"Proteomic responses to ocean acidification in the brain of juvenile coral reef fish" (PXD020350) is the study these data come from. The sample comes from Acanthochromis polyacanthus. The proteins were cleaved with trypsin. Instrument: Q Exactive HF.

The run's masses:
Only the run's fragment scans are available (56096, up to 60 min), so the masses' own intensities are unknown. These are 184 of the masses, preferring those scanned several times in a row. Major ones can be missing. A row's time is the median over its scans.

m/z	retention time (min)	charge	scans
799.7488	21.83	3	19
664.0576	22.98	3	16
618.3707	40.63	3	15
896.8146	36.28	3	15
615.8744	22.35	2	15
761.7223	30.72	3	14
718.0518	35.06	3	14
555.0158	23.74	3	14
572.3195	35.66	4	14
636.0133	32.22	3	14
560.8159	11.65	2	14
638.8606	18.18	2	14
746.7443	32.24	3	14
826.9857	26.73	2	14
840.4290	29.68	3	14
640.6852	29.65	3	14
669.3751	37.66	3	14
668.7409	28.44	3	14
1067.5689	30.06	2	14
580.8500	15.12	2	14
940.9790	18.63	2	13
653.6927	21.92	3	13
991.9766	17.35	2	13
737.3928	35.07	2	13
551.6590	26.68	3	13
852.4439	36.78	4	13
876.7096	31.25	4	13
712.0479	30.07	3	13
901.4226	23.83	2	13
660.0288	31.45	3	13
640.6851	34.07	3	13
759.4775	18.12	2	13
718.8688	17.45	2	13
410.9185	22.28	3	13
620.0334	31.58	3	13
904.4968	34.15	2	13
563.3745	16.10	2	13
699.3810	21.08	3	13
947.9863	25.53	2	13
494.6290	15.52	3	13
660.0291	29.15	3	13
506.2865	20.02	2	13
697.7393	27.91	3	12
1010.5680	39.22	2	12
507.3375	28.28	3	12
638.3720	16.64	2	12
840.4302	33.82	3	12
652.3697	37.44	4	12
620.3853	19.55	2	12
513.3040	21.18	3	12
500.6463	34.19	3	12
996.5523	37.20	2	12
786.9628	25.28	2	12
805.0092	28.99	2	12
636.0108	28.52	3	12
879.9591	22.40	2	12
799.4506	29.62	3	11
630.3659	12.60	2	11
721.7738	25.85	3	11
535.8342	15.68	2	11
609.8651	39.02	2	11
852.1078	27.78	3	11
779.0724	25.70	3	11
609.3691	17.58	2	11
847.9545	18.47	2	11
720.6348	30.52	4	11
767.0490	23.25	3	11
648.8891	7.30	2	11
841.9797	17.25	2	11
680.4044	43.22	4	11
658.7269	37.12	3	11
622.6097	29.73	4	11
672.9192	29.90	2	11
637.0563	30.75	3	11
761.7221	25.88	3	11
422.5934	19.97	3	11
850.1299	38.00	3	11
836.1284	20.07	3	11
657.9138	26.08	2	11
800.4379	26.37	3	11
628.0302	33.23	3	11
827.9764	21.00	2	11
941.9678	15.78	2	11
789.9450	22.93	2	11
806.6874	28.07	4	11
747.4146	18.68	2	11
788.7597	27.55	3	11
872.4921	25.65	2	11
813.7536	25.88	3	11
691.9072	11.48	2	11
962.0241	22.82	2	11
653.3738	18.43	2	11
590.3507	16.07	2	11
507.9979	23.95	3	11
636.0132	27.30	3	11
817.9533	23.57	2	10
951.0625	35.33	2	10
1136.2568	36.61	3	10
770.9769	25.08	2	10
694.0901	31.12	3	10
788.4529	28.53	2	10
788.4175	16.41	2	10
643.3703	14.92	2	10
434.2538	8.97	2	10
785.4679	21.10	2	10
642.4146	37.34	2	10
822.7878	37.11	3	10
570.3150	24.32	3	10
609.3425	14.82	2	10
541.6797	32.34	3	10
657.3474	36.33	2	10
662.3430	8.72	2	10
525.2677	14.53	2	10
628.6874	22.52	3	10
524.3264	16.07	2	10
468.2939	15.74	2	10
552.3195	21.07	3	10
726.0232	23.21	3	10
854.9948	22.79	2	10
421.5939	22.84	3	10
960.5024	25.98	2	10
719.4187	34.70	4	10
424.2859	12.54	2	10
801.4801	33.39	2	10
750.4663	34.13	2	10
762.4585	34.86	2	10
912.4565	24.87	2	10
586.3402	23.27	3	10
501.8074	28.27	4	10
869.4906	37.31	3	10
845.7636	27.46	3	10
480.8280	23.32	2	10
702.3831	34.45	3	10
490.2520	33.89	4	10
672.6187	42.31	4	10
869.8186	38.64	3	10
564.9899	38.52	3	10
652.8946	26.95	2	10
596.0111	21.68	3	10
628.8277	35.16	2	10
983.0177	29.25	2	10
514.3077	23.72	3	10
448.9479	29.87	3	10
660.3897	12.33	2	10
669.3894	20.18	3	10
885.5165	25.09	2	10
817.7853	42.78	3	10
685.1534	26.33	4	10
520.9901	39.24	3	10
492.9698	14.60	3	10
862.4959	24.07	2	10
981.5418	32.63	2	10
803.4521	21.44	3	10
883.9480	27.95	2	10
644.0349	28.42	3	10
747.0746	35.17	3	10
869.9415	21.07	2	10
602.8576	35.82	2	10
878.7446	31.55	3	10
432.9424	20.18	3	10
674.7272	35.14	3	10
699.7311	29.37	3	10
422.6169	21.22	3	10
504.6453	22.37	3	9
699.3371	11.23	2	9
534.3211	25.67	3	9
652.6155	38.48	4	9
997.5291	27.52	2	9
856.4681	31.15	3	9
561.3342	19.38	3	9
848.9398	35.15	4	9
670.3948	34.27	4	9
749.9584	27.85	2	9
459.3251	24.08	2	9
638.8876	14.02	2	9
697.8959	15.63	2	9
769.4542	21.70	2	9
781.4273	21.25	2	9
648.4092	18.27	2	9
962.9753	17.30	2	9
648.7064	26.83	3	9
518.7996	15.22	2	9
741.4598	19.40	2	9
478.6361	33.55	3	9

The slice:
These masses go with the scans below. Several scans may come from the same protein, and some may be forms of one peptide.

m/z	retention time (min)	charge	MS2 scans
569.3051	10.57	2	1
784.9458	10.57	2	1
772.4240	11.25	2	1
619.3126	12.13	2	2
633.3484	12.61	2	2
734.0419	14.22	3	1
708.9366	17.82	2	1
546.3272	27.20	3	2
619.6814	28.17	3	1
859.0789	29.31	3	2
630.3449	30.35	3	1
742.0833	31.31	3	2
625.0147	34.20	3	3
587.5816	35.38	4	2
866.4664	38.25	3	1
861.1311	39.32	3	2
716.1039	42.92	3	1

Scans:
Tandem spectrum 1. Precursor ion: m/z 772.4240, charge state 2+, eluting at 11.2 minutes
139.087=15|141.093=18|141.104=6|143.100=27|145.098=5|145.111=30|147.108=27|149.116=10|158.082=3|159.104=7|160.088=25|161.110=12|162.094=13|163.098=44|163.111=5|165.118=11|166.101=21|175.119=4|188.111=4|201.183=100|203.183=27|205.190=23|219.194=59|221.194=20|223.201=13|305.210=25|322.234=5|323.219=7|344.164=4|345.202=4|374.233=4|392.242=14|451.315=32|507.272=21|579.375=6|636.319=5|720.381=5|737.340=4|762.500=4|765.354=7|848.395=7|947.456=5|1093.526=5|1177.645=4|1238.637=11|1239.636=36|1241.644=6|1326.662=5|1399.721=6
Labelled peaks: 451.315 [y1 +K(itraq8)] | 579.375 [y2 +Q] | 392.242 [b1 +(itraq8)-S] | 507.272 [b2 +D] | 636.319 [b3 +E] | 765.354 [b4 +E] | 1093.526 [b7 +TVQ] | 848.395 [b5-H2O] | 947.456 [b6-H2O] | 305.210 [cleaved tag]
Putative peptide: (itraq8)-SDEETVQK(itraq8)
ID confidence: 0.90

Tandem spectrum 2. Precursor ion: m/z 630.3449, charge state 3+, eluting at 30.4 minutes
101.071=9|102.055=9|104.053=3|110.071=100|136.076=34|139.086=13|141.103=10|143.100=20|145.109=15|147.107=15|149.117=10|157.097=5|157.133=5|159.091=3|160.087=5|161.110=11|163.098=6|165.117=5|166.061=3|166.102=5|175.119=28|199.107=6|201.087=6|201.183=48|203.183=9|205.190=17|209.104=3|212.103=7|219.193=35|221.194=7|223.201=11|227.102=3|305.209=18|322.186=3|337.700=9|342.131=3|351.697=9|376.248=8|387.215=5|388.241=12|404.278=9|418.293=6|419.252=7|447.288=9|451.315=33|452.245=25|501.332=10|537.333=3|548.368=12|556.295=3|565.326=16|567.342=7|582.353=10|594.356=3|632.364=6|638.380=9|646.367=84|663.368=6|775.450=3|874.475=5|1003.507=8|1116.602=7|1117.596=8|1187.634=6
Labelled peaks: 175.119 [y1 +R] | 322.186 [y2 +F] | 646.367 [y5 +PNL] | 874.475 [y7 +LD] | 1003.507 [y8 +E] | 1116.602 [y9 +L] | 1187.634 [y10 +A] | 452.245 [b1 +(itraq8)-M(ox)] | 565.326 [b2 +I] | 351.697 [b3++ +H] | 387.215 [b4++ +A] | 501.332 [b2-CH4SO] | 537.333 [a2] | 102.055 [immonium E] | 104.053 [immonium M] | 110.071 [immonium H] | 305.209 [cleaved tag] | 1117.596 [y9 13C]
Putative peptide: (itraq8)-M(ox)IHALELDPNLFR
ID confidence: 0.99

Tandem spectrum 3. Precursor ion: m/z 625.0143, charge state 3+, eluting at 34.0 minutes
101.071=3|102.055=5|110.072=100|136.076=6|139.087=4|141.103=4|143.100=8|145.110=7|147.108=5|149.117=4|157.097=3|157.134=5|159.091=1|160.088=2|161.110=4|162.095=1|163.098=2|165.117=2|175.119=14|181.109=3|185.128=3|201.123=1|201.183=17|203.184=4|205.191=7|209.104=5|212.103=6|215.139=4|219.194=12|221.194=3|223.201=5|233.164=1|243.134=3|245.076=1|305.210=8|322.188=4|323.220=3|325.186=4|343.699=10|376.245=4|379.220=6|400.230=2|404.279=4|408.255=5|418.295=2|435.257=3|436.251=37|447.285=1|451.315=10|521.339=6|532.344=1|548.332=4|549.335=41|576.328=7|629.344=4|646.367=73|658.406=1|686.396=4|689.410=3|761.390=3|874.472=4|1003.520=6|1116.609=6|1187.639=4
Relative to scan 2, this peptide measures about 15.99 Da lighter. Shared peaks include that scan's y1, y2, y5, y7, y8, y9 and y10. Moved by the same mass, divided by the ion's charge: scan 2's b1 to 436.251, b2 to 549.335, b3++ to 343.699, b4++ to 379.220.
Labelled peaks: 175.119 [y1 +R] | 322.188 [y2 +F] | 646.367 [y5 +PNL] | 761.390 [y6 +D] | 874.472 [y7 +L] | 1003.520 [y8 +E] | 1116.609 [y9 +L] | 1187.639 [y10 +A] | 436.251 [b1 +(itraq8)-M] | 549.335 [b2 +I] | 686.396 [b3 +H] | 343.699 [b3++] | 379.220 [b4++ +A] | 629.344 [y5-NH3] | 408.255 [a1] | 521.339 [a2] | 658.406 [a3] | 157.134 [int. AL-CO] | 181.109 [int. HA-CO] | 185.128 [int. AL] | 209.104 [int. HA] | 212.103 [int. PN] | 215.139 [int. LE-CO] | 243.134 [int. LE] | 325.186 [int. PNL] | 102.055 [immonium E] | 110.072 [immonium H] | 305.210 [cleaved tag]
Putative peptide: (itraq8)-MIHALELDPNLFR
ID confidence: 0.99

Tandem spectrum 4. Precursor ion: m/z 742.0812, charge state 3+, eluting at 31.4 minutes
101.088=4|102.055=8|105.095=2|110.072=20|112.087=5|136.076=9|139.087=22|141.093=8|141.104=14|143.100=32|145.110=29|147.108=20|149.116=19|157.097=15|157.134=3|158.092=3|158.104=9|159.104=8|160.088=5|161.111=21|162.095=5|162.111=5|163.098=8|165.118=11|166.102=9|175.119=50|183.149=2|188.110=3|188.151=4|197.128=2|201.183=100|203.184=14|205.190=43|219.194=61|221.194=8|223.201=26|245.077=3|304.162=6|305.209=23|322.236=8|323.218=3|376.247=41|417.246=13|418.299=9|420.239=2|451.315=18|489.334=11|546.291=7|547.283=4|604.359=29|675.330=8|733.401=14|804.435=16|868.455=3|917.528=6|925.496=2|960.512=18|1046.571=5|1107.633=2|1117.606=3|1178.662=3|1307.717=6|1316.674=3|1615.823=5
Labelled peaks: 175.119 [y1 +R] | 304.162 [y2 +E] | 417.246 [y3 +L] | 546.291 [y4 +E] | 675.330 [y5 +E] | 1107.633 [y6 +K(itraq8)] | 1178.662 [y7 +A] | 1307.717 [y8 +E] | 868.455 [y12++] | 376.247 [b1 +(itraq8)-A] | 489.334 [b2 +L] | 604.359 [b3 +D] | 733.401 [b4 +E] | 804.435 [b5 +A] | 917.528 [b6 +L] | 1046.571 [b7 +E] | 1117.606 [b8 +A] | 158.092 [y1-NH3] | 102.055 [immonium E] | 112.087 [immonium R-NH3]
Putative peptide: (itraq8)-ALDEALEAK(itraq8)EELER
ID confidence: 0.99

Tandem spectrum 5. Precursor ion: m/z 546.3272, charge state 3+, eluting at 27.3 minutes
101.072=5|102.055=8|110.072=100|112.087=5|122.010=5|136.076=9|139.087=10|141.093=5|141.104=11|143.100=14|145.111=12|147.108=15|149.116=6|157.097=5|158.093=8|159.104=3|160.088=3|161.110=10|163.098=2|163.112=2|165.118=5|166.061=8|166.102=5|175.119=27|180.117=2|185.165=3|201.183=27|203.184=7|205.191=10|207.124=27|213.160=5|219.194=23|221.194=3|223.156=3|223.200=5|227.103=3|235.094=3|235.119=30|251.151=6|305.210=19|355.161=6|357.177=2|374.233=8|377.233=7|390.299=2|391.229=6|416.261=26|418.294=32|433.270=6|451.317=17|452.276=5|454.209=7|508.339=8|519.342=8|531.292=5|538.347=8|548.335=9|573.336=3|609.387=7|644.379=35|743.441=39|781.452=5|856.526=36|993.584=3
Labelled peaks: 175.119 [y1 +R] | 416.261 [y3 +QL] | 531.292 [y4 +D] | 743.441 [y6 +VL] | 856.526 [y7 +L] | 418.294 [b1 +(itraq8)-L] | 781.452 [b4 +EPH] | 391.229 [b4++] | 158.093 [y1-NH3] | 390.299 [a1] | 519.342 [a2] | 185.165 [int. LV-CO] | 207.124 [int. PH-CO] | 213.160 [int. LV] | 223.156 [int. HL-CO] | 227.103 [int. EP] | 235.119 [int. PH] | 251.151 [int. HL] | 357.177 [int. LDQ] | 101.072 [immonium Q] | 102.055 [immonium E] | 110.072 [immonium H] | 112.087 [immonium R-NH3] | 305.210 [cleaved tag]
Putative peptide: (itraq8)-LEPHLVLDQLR
ID confidence: 0.99

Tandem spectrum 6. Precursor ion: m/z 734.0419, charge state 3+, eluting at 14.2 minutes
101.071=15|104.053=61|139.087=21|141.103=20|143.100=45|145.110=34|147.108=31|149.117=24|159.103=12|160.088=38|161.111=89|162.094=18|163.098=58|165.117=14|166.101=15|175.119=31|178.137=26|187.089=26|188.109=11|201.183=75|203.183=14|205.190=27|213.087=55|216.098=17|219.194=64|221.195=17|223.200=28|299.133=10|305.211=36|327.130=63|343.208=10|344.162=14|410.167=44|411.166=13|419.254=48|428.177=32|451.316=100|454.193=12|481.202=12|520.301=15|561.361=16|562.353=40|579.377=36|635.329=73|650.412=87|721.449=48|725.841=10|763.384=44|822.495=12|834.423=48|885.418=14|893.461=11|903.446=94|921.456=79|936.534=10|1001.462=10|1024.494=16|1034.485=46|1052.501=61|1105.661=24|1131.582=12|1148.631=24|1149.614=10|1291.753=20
Labelled peaks: 451.316 [y1 +K(itraq8)] | 579.377 [y2 +Q] | 650.412 [y3 +A] | 721.449 [y4 +A] | 822.495 [y5 +T] | 936.534 [y6 +N] | 419.254 [b1 +(itraq8)-N] | 520.301 [b2 +T] | 635.329 [b3 +D] | 763.384 [b4 +Q] | 834.423 [b5 +A] | 921.456 [b6 +S] | 1052.501 [b7 +M] | 561.361 [y2-H2O] | 562.353 [y2-NH3] | 1131.582 [y8-NH3] | 903.446 [b6-H2O] | 1034.485 [b7-H2O] | 893.461 [a6] | 1024.494 [a7] | 213.087 [int. PD] | 216.098 [int. NT] | 327.130 [int. PDN] | 428.177 [int. PDNT] | 101.071 [immonium Q] | 104.053 [immonium M] | 305.211 [cleaved tag]
Putative peptide: (itraq8)-NTDQASMPDNTAAQK(itraq8)
ID confidence: 0.99

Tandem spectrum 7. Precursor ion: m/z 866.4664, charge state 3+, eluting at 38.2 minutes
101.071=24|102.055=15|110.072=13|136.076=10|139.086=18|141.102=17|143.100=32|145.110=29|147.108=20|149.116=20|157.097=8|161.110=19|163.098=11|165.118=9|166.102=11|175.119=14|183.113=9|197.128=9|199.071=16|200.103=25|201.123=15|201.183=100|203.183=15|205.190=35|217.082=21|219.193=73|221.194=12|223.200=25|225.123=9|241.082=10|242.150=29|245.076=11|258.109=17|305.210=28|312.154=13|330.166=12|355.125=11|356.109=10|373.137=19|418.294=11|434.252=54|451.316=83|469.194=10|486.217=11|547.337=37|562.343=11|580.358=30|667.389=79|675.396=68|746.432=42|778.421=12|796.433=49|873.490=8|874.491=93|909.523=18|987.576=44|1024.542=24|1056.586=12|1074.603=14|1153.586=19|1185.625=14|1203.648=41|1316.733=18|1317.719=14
Labelled peaks: 451.316 [y1 +K(itraq8)] | 580.358 [y2 +E] | 667.389 [y3 +S] | 796.433 [y4 +E] | 909.523 [y5 +L] | 1024.542 [y6 +D] | 1153.586 [y7 +E] | 434.252 [b1 +(itraq8)-E] | 547.337 [b2 +L] | 675.396 [b3 +Q] | 746.432 [b4 +A] | 874.491 [b5 +Q] | 987.576 [b6 +L] | 1074.603 [b7 +S] | 1203.648 [b8 +E] | 1316.733 [b9 +L] | 562.343 [y2-H2O] | 778.421 [y4-H2O] | 1056.586 [b7-H2O] | 183.113 [int. LS-H2O] | 199.071 [int. SE-H2O] | 200.103 [int. QA] | 201.123 [int. LS] | 217.082 [int. SE] | 242.150 [int. LQ] | 245.076 [int. ED] | 258.109 [int. QE] | 312.154 [int. LSE-H2O] | 330.166 [int. LSE] | 355.125 [int. QED-H2O] | 373.137 [int. QED] | 486.217 [int. LQED] | 101.071 [immonium Q] | 102.055 [immonium E] | 305.210 [cleaved tag]
Putative peptide: (itraq8)-ELQAQLSELQEDLESEK(itraq8)
ID confidence: 0.99

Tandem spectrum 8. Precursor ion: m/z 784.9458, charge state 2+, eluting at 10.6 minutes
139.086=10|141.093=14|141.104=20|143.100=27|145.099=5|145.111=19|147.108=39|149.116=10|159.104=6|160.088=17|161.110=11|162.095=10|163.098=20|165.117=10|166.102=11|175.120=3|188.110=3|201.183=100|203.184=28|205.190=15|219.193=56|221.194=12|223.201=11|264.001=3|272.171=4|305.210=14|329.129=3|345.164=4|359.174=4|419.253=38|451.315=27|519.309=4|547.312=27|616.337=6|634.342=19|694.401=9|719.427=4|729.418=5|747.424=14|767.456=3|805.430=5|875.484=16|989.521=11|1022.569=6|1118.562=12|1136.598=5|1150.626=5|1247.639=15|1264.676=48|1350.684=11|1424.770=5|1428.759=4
Labelled peaks: 451.315 [y1 +K(itraq8)] | 694.401 [y3 +NE] | 1022.569 [y6 +SLQ] | 1150.626 [y7 +Q] | 419.253 [b1 +(itraq8)-N] | 547.312 [b2 +Q] | 634.342 [b3 +S] | 747.424 [b4 +L] | 875.484 [b5 +Q] | 989.521 [b6 +N] | 1118.562 [b7 +E] | 805.430 [y4-NH3] | 616.337 [b3-H2O] | 729.418 [b4-H2O] | 519.309 [a2] | 719.427 [a4] | 305.210 [cleaved tag]
Putative peptide: (itraq8)-NQSLQNEK(itraq8)
ID confidence: 0.99

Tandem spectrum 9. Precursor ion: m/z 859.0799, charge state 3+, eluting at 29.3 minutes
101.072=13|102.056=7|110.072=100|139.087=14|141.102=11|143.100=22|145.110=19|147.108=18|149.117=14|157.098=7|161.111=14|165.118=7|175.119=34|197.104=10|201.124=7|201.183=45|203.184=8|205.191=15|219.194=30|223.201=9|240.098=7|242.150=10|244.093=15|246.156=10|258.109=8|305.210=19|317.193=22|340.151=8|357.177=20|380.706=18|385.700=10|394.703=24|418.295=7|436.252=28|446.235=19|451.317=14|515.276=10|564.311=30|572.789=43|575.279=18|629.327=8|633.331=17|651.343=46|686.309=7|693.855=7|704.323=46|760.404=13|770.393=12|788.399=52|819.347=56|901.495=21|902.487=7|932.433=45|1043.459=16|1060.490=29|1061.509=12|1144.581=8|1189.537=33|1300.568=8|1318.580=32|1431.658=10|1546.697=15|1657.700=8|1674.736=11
Labelled peaks: 175.119 [y1 +R] | 246.156 [y2 +A] | 317.193 [y3 +A] | 446.235 [y4 +E] | 575.279 [y5 +E] | 704.323 [y6 +E] | 819.347 [y7 +D] | 932.433 [y8 +L] | 1060.490 [y9 +Q] | 1189.537 [y10 +E] | 1318.580 [y11 +E] | 1431.658 [y12 +L] | 1546.697 [y13 +D] | 1674.736 [y14 +Q] | 436.252 [b1 +(itraq8)-M] | 564.311 [b2 +Q] | 651.343 [b3 +S] | 788.399 [b4 +H] | 394.703 [b4++] | 901.495 [b5 +I] | 515.276 [b6++ +Q] | 1144.581 [b7 +D] | 572.789 [b7++] | 629.327 [b8++ +L] | 693.855 [b9++ +E] | 686.309 [y6-H2O] | 1043.459 [y9-NH3] | 1300.568 [y11-H2O] | 1657.700 [y14-NH3] | 633.331 [b3-H2O] | 770.393 [b4-H2O] | 385.700 [b4-H2O++] | 760.404 [a4] | 240.098 [int. EQ-H2O] | 242.150 [int. IQ] | 244.093 [int. QD] | 258.109 [int. EQ] | 357.177 [int. IQD] | 101.072 [immonium Q] | 102.056 [immonium E] | 110.072 [immonium H] | 305.210 [cleaved tag]
Putative peptide: (itraq8)-MQSHIQDLEEQLDEEEAAR
ID confidence: 0.99

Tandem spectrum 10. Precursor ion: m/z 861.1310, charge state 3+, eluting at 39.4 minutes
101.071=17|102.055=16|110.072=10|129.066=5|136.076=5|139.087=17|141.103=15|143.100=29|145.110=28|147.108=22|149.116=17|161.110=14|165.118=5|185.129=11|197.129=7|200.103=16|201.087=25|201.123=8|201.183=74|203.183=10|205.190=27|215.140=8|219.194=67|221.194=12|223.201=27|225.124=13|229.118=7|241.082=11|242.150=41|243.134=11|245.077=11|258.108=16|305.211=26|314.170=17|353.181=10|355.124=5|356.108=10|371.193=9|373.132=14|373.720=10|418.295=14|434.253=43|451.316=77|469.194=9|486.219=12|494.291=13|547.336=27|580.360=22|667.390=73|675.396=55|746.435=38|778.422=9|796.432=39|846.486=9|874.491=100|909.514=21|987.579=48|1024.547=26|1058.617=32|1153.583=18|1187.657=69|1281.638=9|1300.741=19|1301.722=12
Labelled peaks: 451.316 [y1 +K(itraq8)] | 580.360 [y2 +E] | 667.390 [y3 +S] | 796.432 [y4 +E] | 909.514 [y5 +L] | 1024.547 [y6 +D] | 1153.583 [y7 +E] | 1281.638 [y8 +Q] | 434.253 [b1 +(itraq8)-E] | 547.336 [b2 +L] | 675.396 [b3 +Q] | 746.435 [b4 +A] | 874.491 [b5 +Q] | 987.579 [b6 +L] | 1058.617 [b7 +A] | 1187.657 [b8 +E] | 1300.741 [b9 +L] | 778.422 [y4-H2O] | 185.129 [int. LA] | 200.103 [int. QA] | 201.087 [int. AE] | 201.123 [int. DL-CO] | 215.140 [int. EL-CO] | 225.124 [int. EL-H2O] | 229.118 [int. DL] | 242.150 [int. LQ] | 243.134 [int. EL] | 245.077 [int. ED] | 258.108 [int. QE] | 314.170 [int. LAE] | 353.181 [int. ELQ-H2O] | 355.124 [int. QED-H2O] | 371.193 [int. ELQ] | 373.132 [int. QED] | 486.219 [int. LQED] | 101.071 [immonium Q] | 102.055 [immonium E] | 305.211 [cleaved tag]
Putative peptide: (itraq8)-ELQAQLAELQEDLESEK(itraq8)
ID confidence: 0.99

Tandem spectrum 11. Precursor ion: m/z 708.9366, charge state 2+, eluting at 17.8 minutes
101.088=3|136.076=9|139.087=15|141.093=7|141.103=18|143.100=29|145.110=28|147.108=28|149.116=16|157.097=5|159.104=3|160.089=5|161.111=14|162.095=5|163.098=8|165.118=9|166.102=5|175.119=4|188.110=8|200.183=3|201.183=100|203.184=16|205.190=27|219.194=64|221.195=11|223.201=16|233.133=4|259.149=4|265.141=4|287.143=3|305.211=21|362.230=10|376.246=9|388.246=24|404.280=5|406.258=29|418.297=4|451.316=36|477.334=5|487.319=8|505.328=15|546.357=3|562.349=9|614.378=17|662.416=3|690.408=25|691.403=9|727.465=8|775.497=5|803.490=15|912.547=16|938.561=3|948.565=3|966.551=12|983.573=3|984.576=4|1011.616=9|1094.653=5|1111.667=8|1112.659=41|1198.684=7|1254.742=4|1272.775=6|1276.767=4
Labelled peaks: 451.316 [y1 +K(itraq8)] | 614.378 [y2 +Y] | 727.465 [y3 +L] | 912.547 [y5 +GQ] | 1011.616 [y6 +V] | 406.258 [b1 +(itraq8)-T] | 505.328 [b2 +V] | 562.349 [b3 +G] | 690.408 [b4 +Q] | 803.490 [b5 +L] | 966.551 [b6 +Y] | 487.319 [b2-H2O] | 477.334 [a2] | 662.416 [a4] | 775.497 [a5] | 938.561 [a6] | 136.076 [immonium Y] | 305.211 [cleaved tag]
Putative peptide: (itraq8)-TVGQLYK(itraq8)
ID confidence: 0.99

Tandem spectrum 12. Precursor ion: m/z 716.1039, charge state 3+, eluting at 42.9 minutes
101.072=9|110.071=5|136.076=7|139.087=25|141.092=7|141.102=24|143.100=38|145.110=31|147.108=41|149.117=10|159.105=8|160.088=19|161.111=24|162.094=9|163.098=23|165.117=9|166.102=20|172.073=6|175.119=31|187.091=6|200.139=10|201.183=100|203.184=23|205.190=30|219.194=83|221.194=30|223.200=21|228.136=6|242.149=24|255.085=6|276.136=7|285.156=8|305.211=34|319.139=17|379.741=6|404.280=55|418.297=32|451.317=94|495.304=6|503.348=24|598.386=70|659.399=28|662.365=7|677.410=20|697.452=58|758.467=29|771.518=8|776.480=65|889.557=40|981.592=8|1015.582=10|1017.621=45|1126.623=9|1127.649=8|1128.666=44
Labelled peaks: 451.317 [y1 +K(itraq8)] | 598.386 [y2 +F] | 697.452 [y3 +V] | 981.592 [y6 +GNI] | 1128.666 [y7 +F] | 404.280 [b1 +(itraq8)-V] | 503.348 [b2 +V] | 677.410 [b4 +SS] | 776.480 [b5 +V] | 889.557 [b6 +L] | 1017.621 [b7 +Q] | 659.399 [b4-H2O] | 758.467 [b5-H2O] | 172.073 [int. GN] | 242.149 [int. LQ] | 276.136 [int. QF] | 285.156 [int. GNI] | 319.139 [int. FGN] | 101.072 [immonium Q] | 305.211 [cleaved tag]
Putative peptide: (itraq8)-VVSSVLQFGNIVFK(itraq8) with an M+1 precursor
ID confidence: 0.99

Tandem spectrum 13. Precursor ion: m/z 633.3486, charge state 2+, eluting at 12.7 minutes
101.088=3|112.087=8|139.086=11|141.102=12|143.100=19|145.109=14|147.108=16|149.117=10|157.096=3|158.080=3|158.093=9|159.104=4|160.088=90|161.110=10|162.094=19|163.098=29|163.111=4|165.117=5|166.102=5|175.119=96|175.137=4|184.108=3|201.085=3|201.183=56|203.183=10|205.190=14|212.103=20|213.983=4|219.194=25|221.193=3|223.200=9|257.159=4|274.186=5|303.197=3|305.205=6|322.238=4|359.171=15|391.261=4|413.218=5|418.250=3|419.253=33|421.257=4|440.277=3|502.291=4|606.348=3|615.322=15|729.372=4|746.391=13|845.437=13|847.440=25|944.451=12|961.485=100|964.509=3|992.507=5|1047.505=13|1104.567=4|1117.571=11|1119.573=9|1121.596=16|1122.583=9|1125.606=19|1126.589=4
Labelled peaks: 175.119 [y1 +R] | 274.186 [y2 +V] | 421.257 [y3 +F] | 746.391 [y6 +NPN] | 847.440 [y7 +T] | 419.253 [b1 +(itraq8)-N] | 845.437 [b5] | 992.507 [b6 +F] | 158.093 [y1-NH3] | 257.159 [y2-NH3] | 615.322 [y5-NH3] | 729.372 [y6-NH3] | 502.291 [b2-H2O] | 391.261 [a1] | 606.348 [a3] | 964.509 [a6] | 359.171 [int. PNF] | 112.087 [immonium R-NH3]
Putative peptide: (itraq8)-NTNPNFVR
ID confidence: 0.99

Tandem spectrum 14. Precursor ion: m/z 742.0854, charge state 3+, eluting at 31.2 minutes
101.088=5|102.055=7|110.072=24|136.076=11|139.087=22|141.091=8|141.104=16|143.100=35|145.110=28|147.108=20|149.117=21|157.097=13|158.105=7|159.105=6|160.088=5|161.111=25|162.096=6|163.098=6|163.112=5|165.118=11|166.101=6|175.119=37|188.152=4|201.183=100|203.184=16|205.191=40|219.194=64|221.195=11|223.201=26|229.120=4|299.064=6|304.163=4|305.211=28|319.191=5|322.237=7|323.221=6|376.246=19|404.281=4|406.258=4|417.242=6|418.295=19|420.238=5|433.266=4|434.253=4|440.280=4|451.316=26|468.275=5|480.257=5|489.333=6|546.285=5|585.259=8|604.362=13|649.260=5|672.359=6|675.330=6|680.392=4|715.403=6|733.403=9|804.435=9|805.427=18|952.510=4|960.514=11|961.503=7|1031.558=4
Same precursor as scan 4 and at about the same time. Recurring here: scan 4's b3, b4, b5, y1, y2, y3, y4 and y5.
Labelled peaks: 175.119 [y1 +R] | 304.163 [y2 +E] | 417.242 [y3 +L] | 546.285 [y4 +E] | 675.330 [y5 +E] | 376.246 [b1 +(itraq8)-A] | 489.333 [b2 +L] | 604.362 [b3 +D] | 733.403 [b4 +E] | 804.435 [b5 +A] | 715.403 [b4-H2O] | 952.510 [b12-NH3++] | 102.055 [immonium E] | 305.211 [cleaved tag]
Putative peptide: (itraq8)-ALDEALEAK(itraq8)EELER
ID confidence: 0.90

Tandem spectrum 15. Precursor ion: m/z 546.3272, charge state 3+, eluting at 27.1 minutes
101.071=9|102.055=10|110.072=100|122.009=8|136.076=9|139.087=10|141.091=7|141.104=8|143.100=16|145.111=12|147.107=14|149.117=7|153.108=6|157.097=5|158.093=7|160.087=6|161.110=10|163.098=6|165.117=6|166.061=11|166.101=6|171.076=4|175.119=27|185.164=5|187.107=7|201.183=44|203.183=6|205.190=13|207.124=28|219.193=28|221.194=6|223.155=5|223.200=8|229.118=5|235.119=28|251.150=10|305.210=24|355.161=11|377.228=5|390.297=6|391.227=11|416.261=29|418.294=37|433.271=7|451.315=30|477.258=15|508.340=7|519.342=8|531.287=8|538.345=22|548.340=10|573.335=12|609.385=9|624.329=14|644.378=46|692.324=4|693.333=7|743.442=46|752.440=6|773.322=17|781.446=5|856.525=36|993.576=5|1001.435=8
The same precursor as scan 5 and at about the same time. The peaks in common include that scan's b1, b4, b4++, y1, y3, y4, y6 and y7.
Labelled peaks: 175.119 [y1 +R] | 416.261 [y3 +QL] | 531.287 [y4 +D] | 644.378 [y5 +L] | 743.442 [y6 +V] | 856.525 [y7 +L] | 993.576 [y8 +H] | 418.294 [b1 +(itraq8)-L] | 781.446 [b4 +EPH] | 391.227 [b4++] | 158.093 [y1-NH3] | 390.297 [a1] | 519.342 [a2] | 101.071 [immonium Q] | 102.055 [immonium E] | 110.072 [immonium H] | 305.210 [cleaved tag]
Putative peptide: (itraq8)-LEPHLVLDQLR
ID confidence: 0.99

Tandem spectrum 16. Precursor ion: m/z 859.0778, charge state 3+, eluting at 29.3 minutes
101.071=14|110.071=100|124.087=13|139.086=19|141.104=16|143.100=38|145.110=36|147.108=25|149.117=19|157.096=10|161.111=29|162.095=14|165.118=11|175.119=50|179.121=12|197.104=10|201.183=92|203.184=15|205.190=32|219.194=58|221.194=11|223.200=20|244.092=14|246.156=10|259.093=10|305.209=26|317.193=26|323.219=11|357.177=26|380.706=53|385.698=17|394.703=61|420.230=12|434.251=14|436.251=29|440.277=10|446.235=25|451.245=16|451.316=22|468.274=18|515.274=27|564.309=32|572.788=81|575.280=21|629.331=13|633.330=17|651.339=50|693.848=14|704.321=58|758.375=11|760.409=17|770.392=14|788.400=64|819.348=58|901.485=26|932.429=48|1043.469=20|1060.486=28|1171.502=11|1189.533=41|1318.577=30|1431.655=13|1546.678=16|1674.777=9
Same precursor as scan 9 and at about the same time. The peaks in common include scan 9's y6, y7, y8, y9, y10, y11, y12 and y13.
Labelled peaks: 175.119 [y1 +R] | 246.156 [y2 +A] | 317.193 [y3 +A] | 446.235 [y4 +E] | 575.280 [y5 +E] | 704.321 [y6 +E] | 819.348 [y7 +D] | 932.429 [y8 +L] | 1060.486 [y9 +Q] | 1189.533 [y10 +E] | 1318.577 [y11 +E] | 1431.655 [y12 +L] | 1546.678 [y13 +D] | 436.251 [b1 +(itraq8)-M] | 564.309 [b2 +Q] | 651.339 [b3 +S] | 788.400 [b4 +H] | 394.703 [b4++] | 901.485 [b5 +I] | 451.245 [b5++] | 515.274 [b6++ +Q] | 572.788 [b7++ +D] | 629.331 [b8++ +L] | 693.848 [b9++ +E] | 758.375 [b10++ +E] | 1043.469 [y9-NH3] | 1171.502 [y10-H2O] | 633.330 [b3-H2O] | 770.392 [b4-H2O] | 385.698 [b4-H2O++] | 760.409 [a4] | 244.092 [int. QD] | 259.093 [int. EE] | 357.177 [int. IQD] | 101.071 [immonium Q] | 110.071 [immonium H] | 305.209 [cleaved tag]
Putative peptide: (itraq8)-MQSHIQDLEEQLDEEEAAR
ID confidence: 0.99

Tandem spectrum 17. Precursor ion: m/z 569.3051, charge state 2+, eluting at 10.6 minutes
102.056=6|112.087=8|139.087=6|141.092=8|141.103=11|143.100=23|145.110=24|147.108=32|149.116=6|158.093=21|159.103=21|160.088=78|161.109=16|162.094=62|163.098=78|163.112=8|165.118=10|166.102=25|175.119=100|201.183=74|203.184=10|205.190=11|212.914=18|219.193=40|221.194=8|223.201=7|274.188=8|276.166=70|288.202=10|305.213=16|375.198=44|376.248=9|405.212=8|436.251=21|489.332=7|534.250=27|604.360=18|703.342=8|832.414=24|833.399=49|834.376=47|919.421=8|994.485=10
Labelled peaks: 175.119 [y1 +R] | 276.166 [y2 +T] | 405.212 [y3 +E] | 534.250 [y4 +E] | 376.248 [b1 +(itraq8)-A] | 489.332 [b2 +I] | 604.360 [b3 +D] | 158.093 [y1-NH3] | 102.056 [immonium E] | 112.087 [immonium R-NH3] | 305.213 [cleaved tag]
Putative peptide: (itraq8)-AIDEETR
ID confidence: 0.99

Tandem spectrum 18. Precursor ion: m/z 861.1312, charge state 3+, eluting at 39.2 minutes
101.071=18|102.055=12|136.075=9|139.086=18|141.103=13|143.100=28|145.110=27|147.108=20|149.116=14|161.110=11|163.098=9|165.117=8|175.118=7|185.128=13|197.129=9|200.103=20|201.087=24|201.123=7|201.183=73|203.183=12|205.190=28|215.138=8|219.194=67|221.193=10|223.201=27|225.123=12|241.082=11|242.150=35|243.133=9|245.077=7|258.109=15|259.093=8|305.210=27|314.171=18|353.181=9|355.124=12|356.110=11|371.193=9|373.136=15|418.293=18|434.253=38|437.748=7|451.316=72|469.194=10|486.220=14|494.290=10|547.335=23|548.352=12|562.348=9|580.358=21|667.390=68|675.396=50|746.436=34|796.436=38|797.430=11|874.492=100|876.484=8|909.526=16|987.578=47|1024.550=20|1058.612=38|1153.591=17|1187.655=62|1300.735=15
The same precursor as scan 10 and at about the same time. Recurring here: scan 10's b9, y1, y2, y3, y4, y5, y6 and y7.
Labelled peaks: 451.316 [y1 +K(itraq8)] | 580.358 [y2 +E] | 667.390 [y3 +S] | 796.436 [y4 +E] | 909.526 [y5 +L] | 1024.550 [y6 +D] | 1153.591 [y7 +E] | 434.253 [b1 +(itraq8)-E] | 547.335 [b2 +L] | 675.396 [b3 +Q] | 746.436 [b4 +A] | 874.492 [b5 +Q] | 987.578 [b6 +L] | 1058.612 [b7 +A] | 1187.655 [b8 +E] | 1300.735 [b9 +L] | 562.348 [y2-H2O] | 185.128 [int. LA] | 200.103 [int. QA] | 201.087 [int. AE] | 215.138 [int. EL-CO] | 225.123 [int. EL-H2O] | 242.150 [int. LQ] | 243.133 [int. EL] | 245.077 [int. ED] | 258.109 [int. QE] | 314.171 [int. LAE] | 353.181 [int. ELQ-H2O] | 355.124 [int. QED-H2O] | 371.193 [int. ELQ] | 373.136 [int. QED] | 486.220 [int. LQED] | 101.071 [immonium Q] | 102.055 [immonium E] | 305.210 [cleaved tag]
Putative peptide: (itraq8)-ELQAQLAELQEDLESEK(itraq8)
ID confidence: 0.99

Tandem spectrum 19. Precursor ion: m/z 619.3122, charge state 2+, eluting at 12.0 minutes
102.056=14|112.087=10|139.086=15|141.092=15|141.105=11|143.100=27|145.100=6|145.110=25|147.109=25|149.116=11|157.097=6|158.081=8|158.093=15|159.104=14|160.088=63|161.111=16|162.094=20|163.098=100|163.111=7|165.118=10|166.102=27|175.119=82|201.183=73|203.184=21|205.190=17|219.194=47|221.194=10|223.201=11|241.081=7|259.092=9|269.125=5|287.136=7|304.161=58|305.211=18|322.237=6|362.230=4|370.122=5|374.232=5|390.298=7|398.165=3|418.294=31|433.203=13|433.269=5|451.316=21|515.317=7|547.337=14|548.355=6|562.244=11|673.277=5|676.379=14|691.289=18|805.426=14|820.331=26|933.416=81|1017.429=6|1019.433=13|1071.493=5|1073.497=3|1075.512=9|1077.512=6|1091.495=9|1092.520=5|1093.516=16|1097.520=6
Labelled peaks: 175.119 [y1 +R] | 304.161 [y2 +E] | 433.203 [y3 +E] | 562.244 [y4 +E] | 691.289 [y5 +E] | 820.331 [y6 +E] | 418.294 [b1 +(itraq8)-L] | 547.337 [b2 +E] | 676.379 [b3 +E] | 805.426 [b4 +E] | 158.093 [y1-NH3] | 287.136 [y2-NH3] | 673.277 [y5-H2O] | 390.298 [a1] | 102.056 [immonium E] | 112.087 [immonium R-NH3] | 305.211 [cleaved tag]
Putative peptide: (itraq8)-LEEEEER
ID confidence: 0.99

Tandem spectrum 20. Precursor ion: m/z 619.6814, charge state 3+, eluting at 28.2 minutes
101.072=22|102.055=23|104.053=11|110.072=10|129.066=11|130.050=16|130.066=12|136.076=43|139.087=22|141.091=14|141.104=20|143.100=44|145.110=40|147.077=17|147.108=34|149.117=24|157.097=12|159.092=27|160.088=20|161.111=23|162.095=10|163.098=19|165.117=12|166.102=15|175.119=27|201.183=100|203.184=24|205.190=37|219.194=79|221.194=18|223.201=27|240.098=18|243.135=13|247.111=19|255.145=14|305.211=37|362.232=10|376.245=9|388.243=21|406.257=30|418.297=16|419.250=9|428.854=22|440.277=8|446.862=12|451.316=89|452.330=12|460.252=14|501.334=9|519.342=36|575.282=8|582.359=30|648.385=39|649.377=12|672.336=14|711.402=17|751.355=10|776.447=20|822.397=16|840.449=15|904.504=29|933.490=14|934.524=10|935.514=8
Labelled peaks: 451.316 [y1 +K(itraq8)] | 582.359 [y2 +M] | 711.402 [y3 +E] | 840.449 [y4 +E] | 406.257 [b1 +(itraq8)-T] | 519.342 [b2 +L] | 648.385 [b3 +E] | 776.447 [b4 +Q] | 904.504 [b5 +Q] | 935.514 [y5-H2O] | 501.334 [b2-H2O] | 101.072 [immonium Q] | 102.055 [immonium E] | 104.053 [immonium M] | 305.211 [cleaved tag]
Putative peptide: (itraq8)-TLEQQLEEMK(itraq8)
ID confidence: 0.99

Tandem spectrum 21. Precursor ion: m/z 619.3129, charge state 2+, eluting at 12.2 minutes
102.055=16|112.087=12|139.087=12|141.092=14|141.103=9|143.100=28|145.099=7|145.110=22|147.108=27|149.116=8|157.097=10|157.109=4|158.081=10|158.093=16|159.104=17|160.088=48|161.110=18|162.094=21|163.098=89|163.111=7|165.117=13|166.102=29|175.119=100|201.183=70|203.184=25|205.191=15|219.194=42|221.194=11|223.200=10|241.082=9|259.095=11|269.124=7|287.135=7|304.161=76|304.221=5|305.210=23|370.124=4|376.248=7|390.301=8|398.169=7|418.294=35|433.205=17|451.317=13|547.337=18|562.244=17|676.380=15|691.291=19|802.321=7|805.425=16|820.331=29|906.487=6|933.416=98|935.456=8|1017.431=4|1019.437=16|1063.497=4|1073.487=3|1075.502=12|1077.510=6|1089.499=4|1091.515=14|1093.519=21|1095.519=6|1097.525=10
Same precursor as scan 19 and at about the same time. Recurring here: scan 19's b3, b4, y1, y2, y3, y4, y5 and y6.
Labelled peaks: 175.119 [y1 +R] | 304.161 [y2 +E] | 433.205 [y3 +E] | 562.244 [y4 +E] | 691.291 [y5 +E] | 820.331 [y6 +E] | 418.294 [b1 +(itraq8)-L] | 547.337 [b2 +E] | 676.380 [b3 +E] | 805.425 [b4 +E] | 1063.497 [b6 +EE] | 157.109 [y1-H2O] | 158.093 [y1-NH3] | 287.135 [y2-NH3] | 802.321 [y6-H2O] | 390.301 [a1] | 102.055 [immonium E] | 112.087 [immonium R-NH3] | 305.210 [cleaved tag]
Putative peptide: (itraq8)-LEEEEER
ID confidence: 0.99

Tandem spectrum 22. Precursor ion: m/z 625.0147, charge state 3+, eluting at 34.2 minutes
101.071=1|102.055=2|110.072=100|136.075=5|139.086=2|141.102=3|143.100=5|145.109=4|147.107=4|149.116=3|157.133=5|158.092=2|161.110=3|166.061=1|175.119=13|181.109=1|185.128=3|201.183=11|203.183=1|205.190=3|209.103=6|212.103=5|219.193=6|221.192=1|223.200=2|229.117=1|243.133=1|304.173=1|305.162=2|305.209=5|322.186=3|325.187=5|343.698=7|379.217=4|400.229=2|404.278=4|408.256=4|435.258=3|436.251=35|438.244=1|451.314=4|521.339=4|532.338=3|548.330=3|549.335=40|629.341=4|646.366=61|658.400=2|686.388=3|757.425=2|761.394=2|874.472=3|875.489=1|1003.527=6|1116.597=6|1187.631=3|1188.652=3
Same precursor as scan 3 and at about the same time. The peaks in common include that scan's y1, y2, y5, y6, y7, y8, y9 and y10.
Labelled peaks: 175.119 [y1 +R] | 322.186 [y2 +F] | 646.366 [y5 +PNL] | 761.394 [y6 +D] | 874.472 [y7 +L] | 1003.527 [y8 +E] | 1116.597 [y9 +L] | 1187.631 [y10 +A] | 436.251 [b1 +(itraq8)-M] | 549.335 [b2 +I] | 686.388 [b3 +H] | 343.698 [b3++] | 757.425 [b4 +A] | 379.217 [b4++] | 158.092 [y1-NH3] | 304.173 [y2-H2O] | 305.162 [y2-NH3] | 629.341 [y5-NH3] | 408.256 [a1] | 521.339 [a2] | 658.400 [a3] | 157.133 [int. AL-CO] | 181.109 [int. HA-CO] | 185.128 [int. AL] | 209.103 [int. HA] | 212.103 [int. PN] | 229.117 [int. LD] | 243.133 [int. LE] | 325.187 [int. PNL] | 102.055 [immonium E] | 110.072 [immonium H] | 305.209 [cleaved tag]
Putative peptide: (itraq8)-MIHALELDPNLFR
ID confidence: 0.99

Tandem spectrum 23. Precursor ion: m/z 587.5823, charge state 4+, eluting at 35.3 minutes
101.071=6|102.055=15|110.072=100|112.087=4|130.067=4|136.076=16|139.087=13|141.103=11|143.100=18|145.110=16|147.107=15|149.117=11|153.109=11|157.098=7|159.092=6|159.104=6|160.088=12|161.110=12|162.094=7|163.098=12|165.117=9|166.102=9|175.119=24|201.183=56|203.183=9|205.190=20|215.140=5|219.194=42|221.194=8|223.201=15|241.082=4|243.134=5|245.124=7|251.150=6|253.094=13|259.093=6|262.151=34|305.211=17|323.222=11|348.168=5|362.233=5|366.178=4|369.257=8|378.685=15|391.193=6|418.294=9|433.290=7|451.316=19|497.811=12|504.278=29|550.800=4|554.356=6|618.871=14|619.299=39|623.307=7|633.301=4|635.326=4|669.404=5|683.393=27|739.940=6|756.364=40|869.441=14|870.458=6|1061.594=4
Labelled peaks: 175.119 [y1 +R] | 262.151 [y2 +S] | 391.193 [y3 +E] | 504.278 [y4 +L] | 619.299 [y5 +D] | 756.364 [y6 +H] | 378.685 [y6++] | 869.441 [y7 +L] | 369.257 [b1++ +(itraq8)-K(itraq8)] | 433.290 [b2++ +Q] | 497.811 [b3++ +E] | 554.356 [b4++ +L] | 618.871 [b5++ +E] | 683.393 [b6++ +E] | 739.940 [b7++ +I] | 245.124 [y2-NH3] | 215.140 [int. EL-CO] | 241.082 [int. EE-H2O] | 243.134 [int. EL] | 251.150 [int. LH] | 253.094 [int. HD] | 259.093 [int. EE] | 366.178 [int. LHD] | 101.071 [immonium Q] | 102.055 [immonium E] | 110.072 [immonium H] | 112.087 [immonium R-NH3] | 305.211 [cleaved tag]
Putative peptide: (itraq8)-K(itraq8)QELEEILHDLESR
ID confidence: 0.99

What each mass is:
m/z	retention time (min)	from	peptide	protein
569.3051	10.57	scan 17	(itraq8)-AIDEETR	Myosin, heavy chain 10, non-muscle (A0A3Q1G966)
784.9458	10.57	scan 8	(itraq8)-NQSLQNEK(itraq8)	Myosin, heavy chain 10, non-muscle (A0A3Q1G966)
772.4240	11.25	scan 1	(itraq8)-SDEETVQK(itraq8)	Myosin, heavy chain 10, non-muscle (A0A3Q1G966)
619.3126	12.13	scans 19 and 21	(itraq8)-LEEEEER	a variant or close relative of Myosin, heavy chain 10, non-muscle (A0A3Q1G966)
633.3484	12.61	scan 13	(itraq8)-NTNPNFVR	Myosin, heavy chain 10, non-muscle (A0A3Q1G966)
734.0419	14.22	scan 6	(itraq8)-NTDQASMPDNTAAQK(itraq8)	Myosin, heavy chain 10, non-muscle (A0A3Q1G966)
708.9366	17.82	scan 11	(itraq8)-TVGQLYK(itraq8)	Myosin, heavy chain 10, non-muscle (A0A3Q1G966)
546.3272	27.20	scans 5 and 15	(itraq8)-LEPHLVLDQLR	Myosin, heavy chain 10, non-muscle (A0A3Q1G966)
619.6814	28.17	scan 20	(itraq8)-TLEQQLEEMK(itraq8)	a variant or close relative of Myosin, heavy chain 10, non-muscle (A0A3Q1G966)
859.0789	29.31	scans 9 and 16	(itraq8)-MQSHIQDLEEQLDEEEAAR	Myosin, heavy chain 10, non-muscle (A0A3Q1G966)
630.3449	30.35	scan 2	(itraq8)-M(ox)IHALELDPNLFR	Myosin, heavy chain 10, non-muscle (A0A3Q1G966)
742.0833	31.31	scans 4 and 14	(itraq8)-ALDEALEAK(itraq8)EELER	a variant or close relative of Myosin, heavy chain 10, non-muscle (A0A3Q1G966)
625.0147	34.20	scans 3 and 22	(itraq8)-MIHALELDPNLFR	Myosin, heavy chain 10, non-muscle (A0A3Q1G966)
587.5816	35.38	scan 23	(itraq8)-K(itraq8)QELEEILHDLESR	Myosin, heavy chain 10, non-muscle (A0A3Q1G966)
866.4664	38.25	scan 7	(itraq8)-ELQAQLSELQEDLESEK(itraq8)	a variant or close relative of Myosin, heavy chain 10, non-muscle (A0A3Q1G966)
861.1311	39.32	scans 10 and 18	(itraq8)-ELQAQLAELQEDLESEK(itraq8)	Myosin, heavy chain 10, non-muscle (A0A3Q1G966)
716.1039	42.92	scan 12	(itraq8)-VVSSVLQFGNIVFK(itraq8) with an M+1 precursor	Myosin, heavy chain 10, non-muscle (A0A3Q1G966)

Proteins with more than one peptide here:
- Scans 1, 2, 3, 4, 5, 6, 7, 8, 9, 10, 11, 12, 13, 14, 15, 16, 17, 18, 19, 20, 21, 22 and 23: 16 peptides of Myosin, heavy chain 10, non-muscle (A0A3Q1G966) or of its close relatives.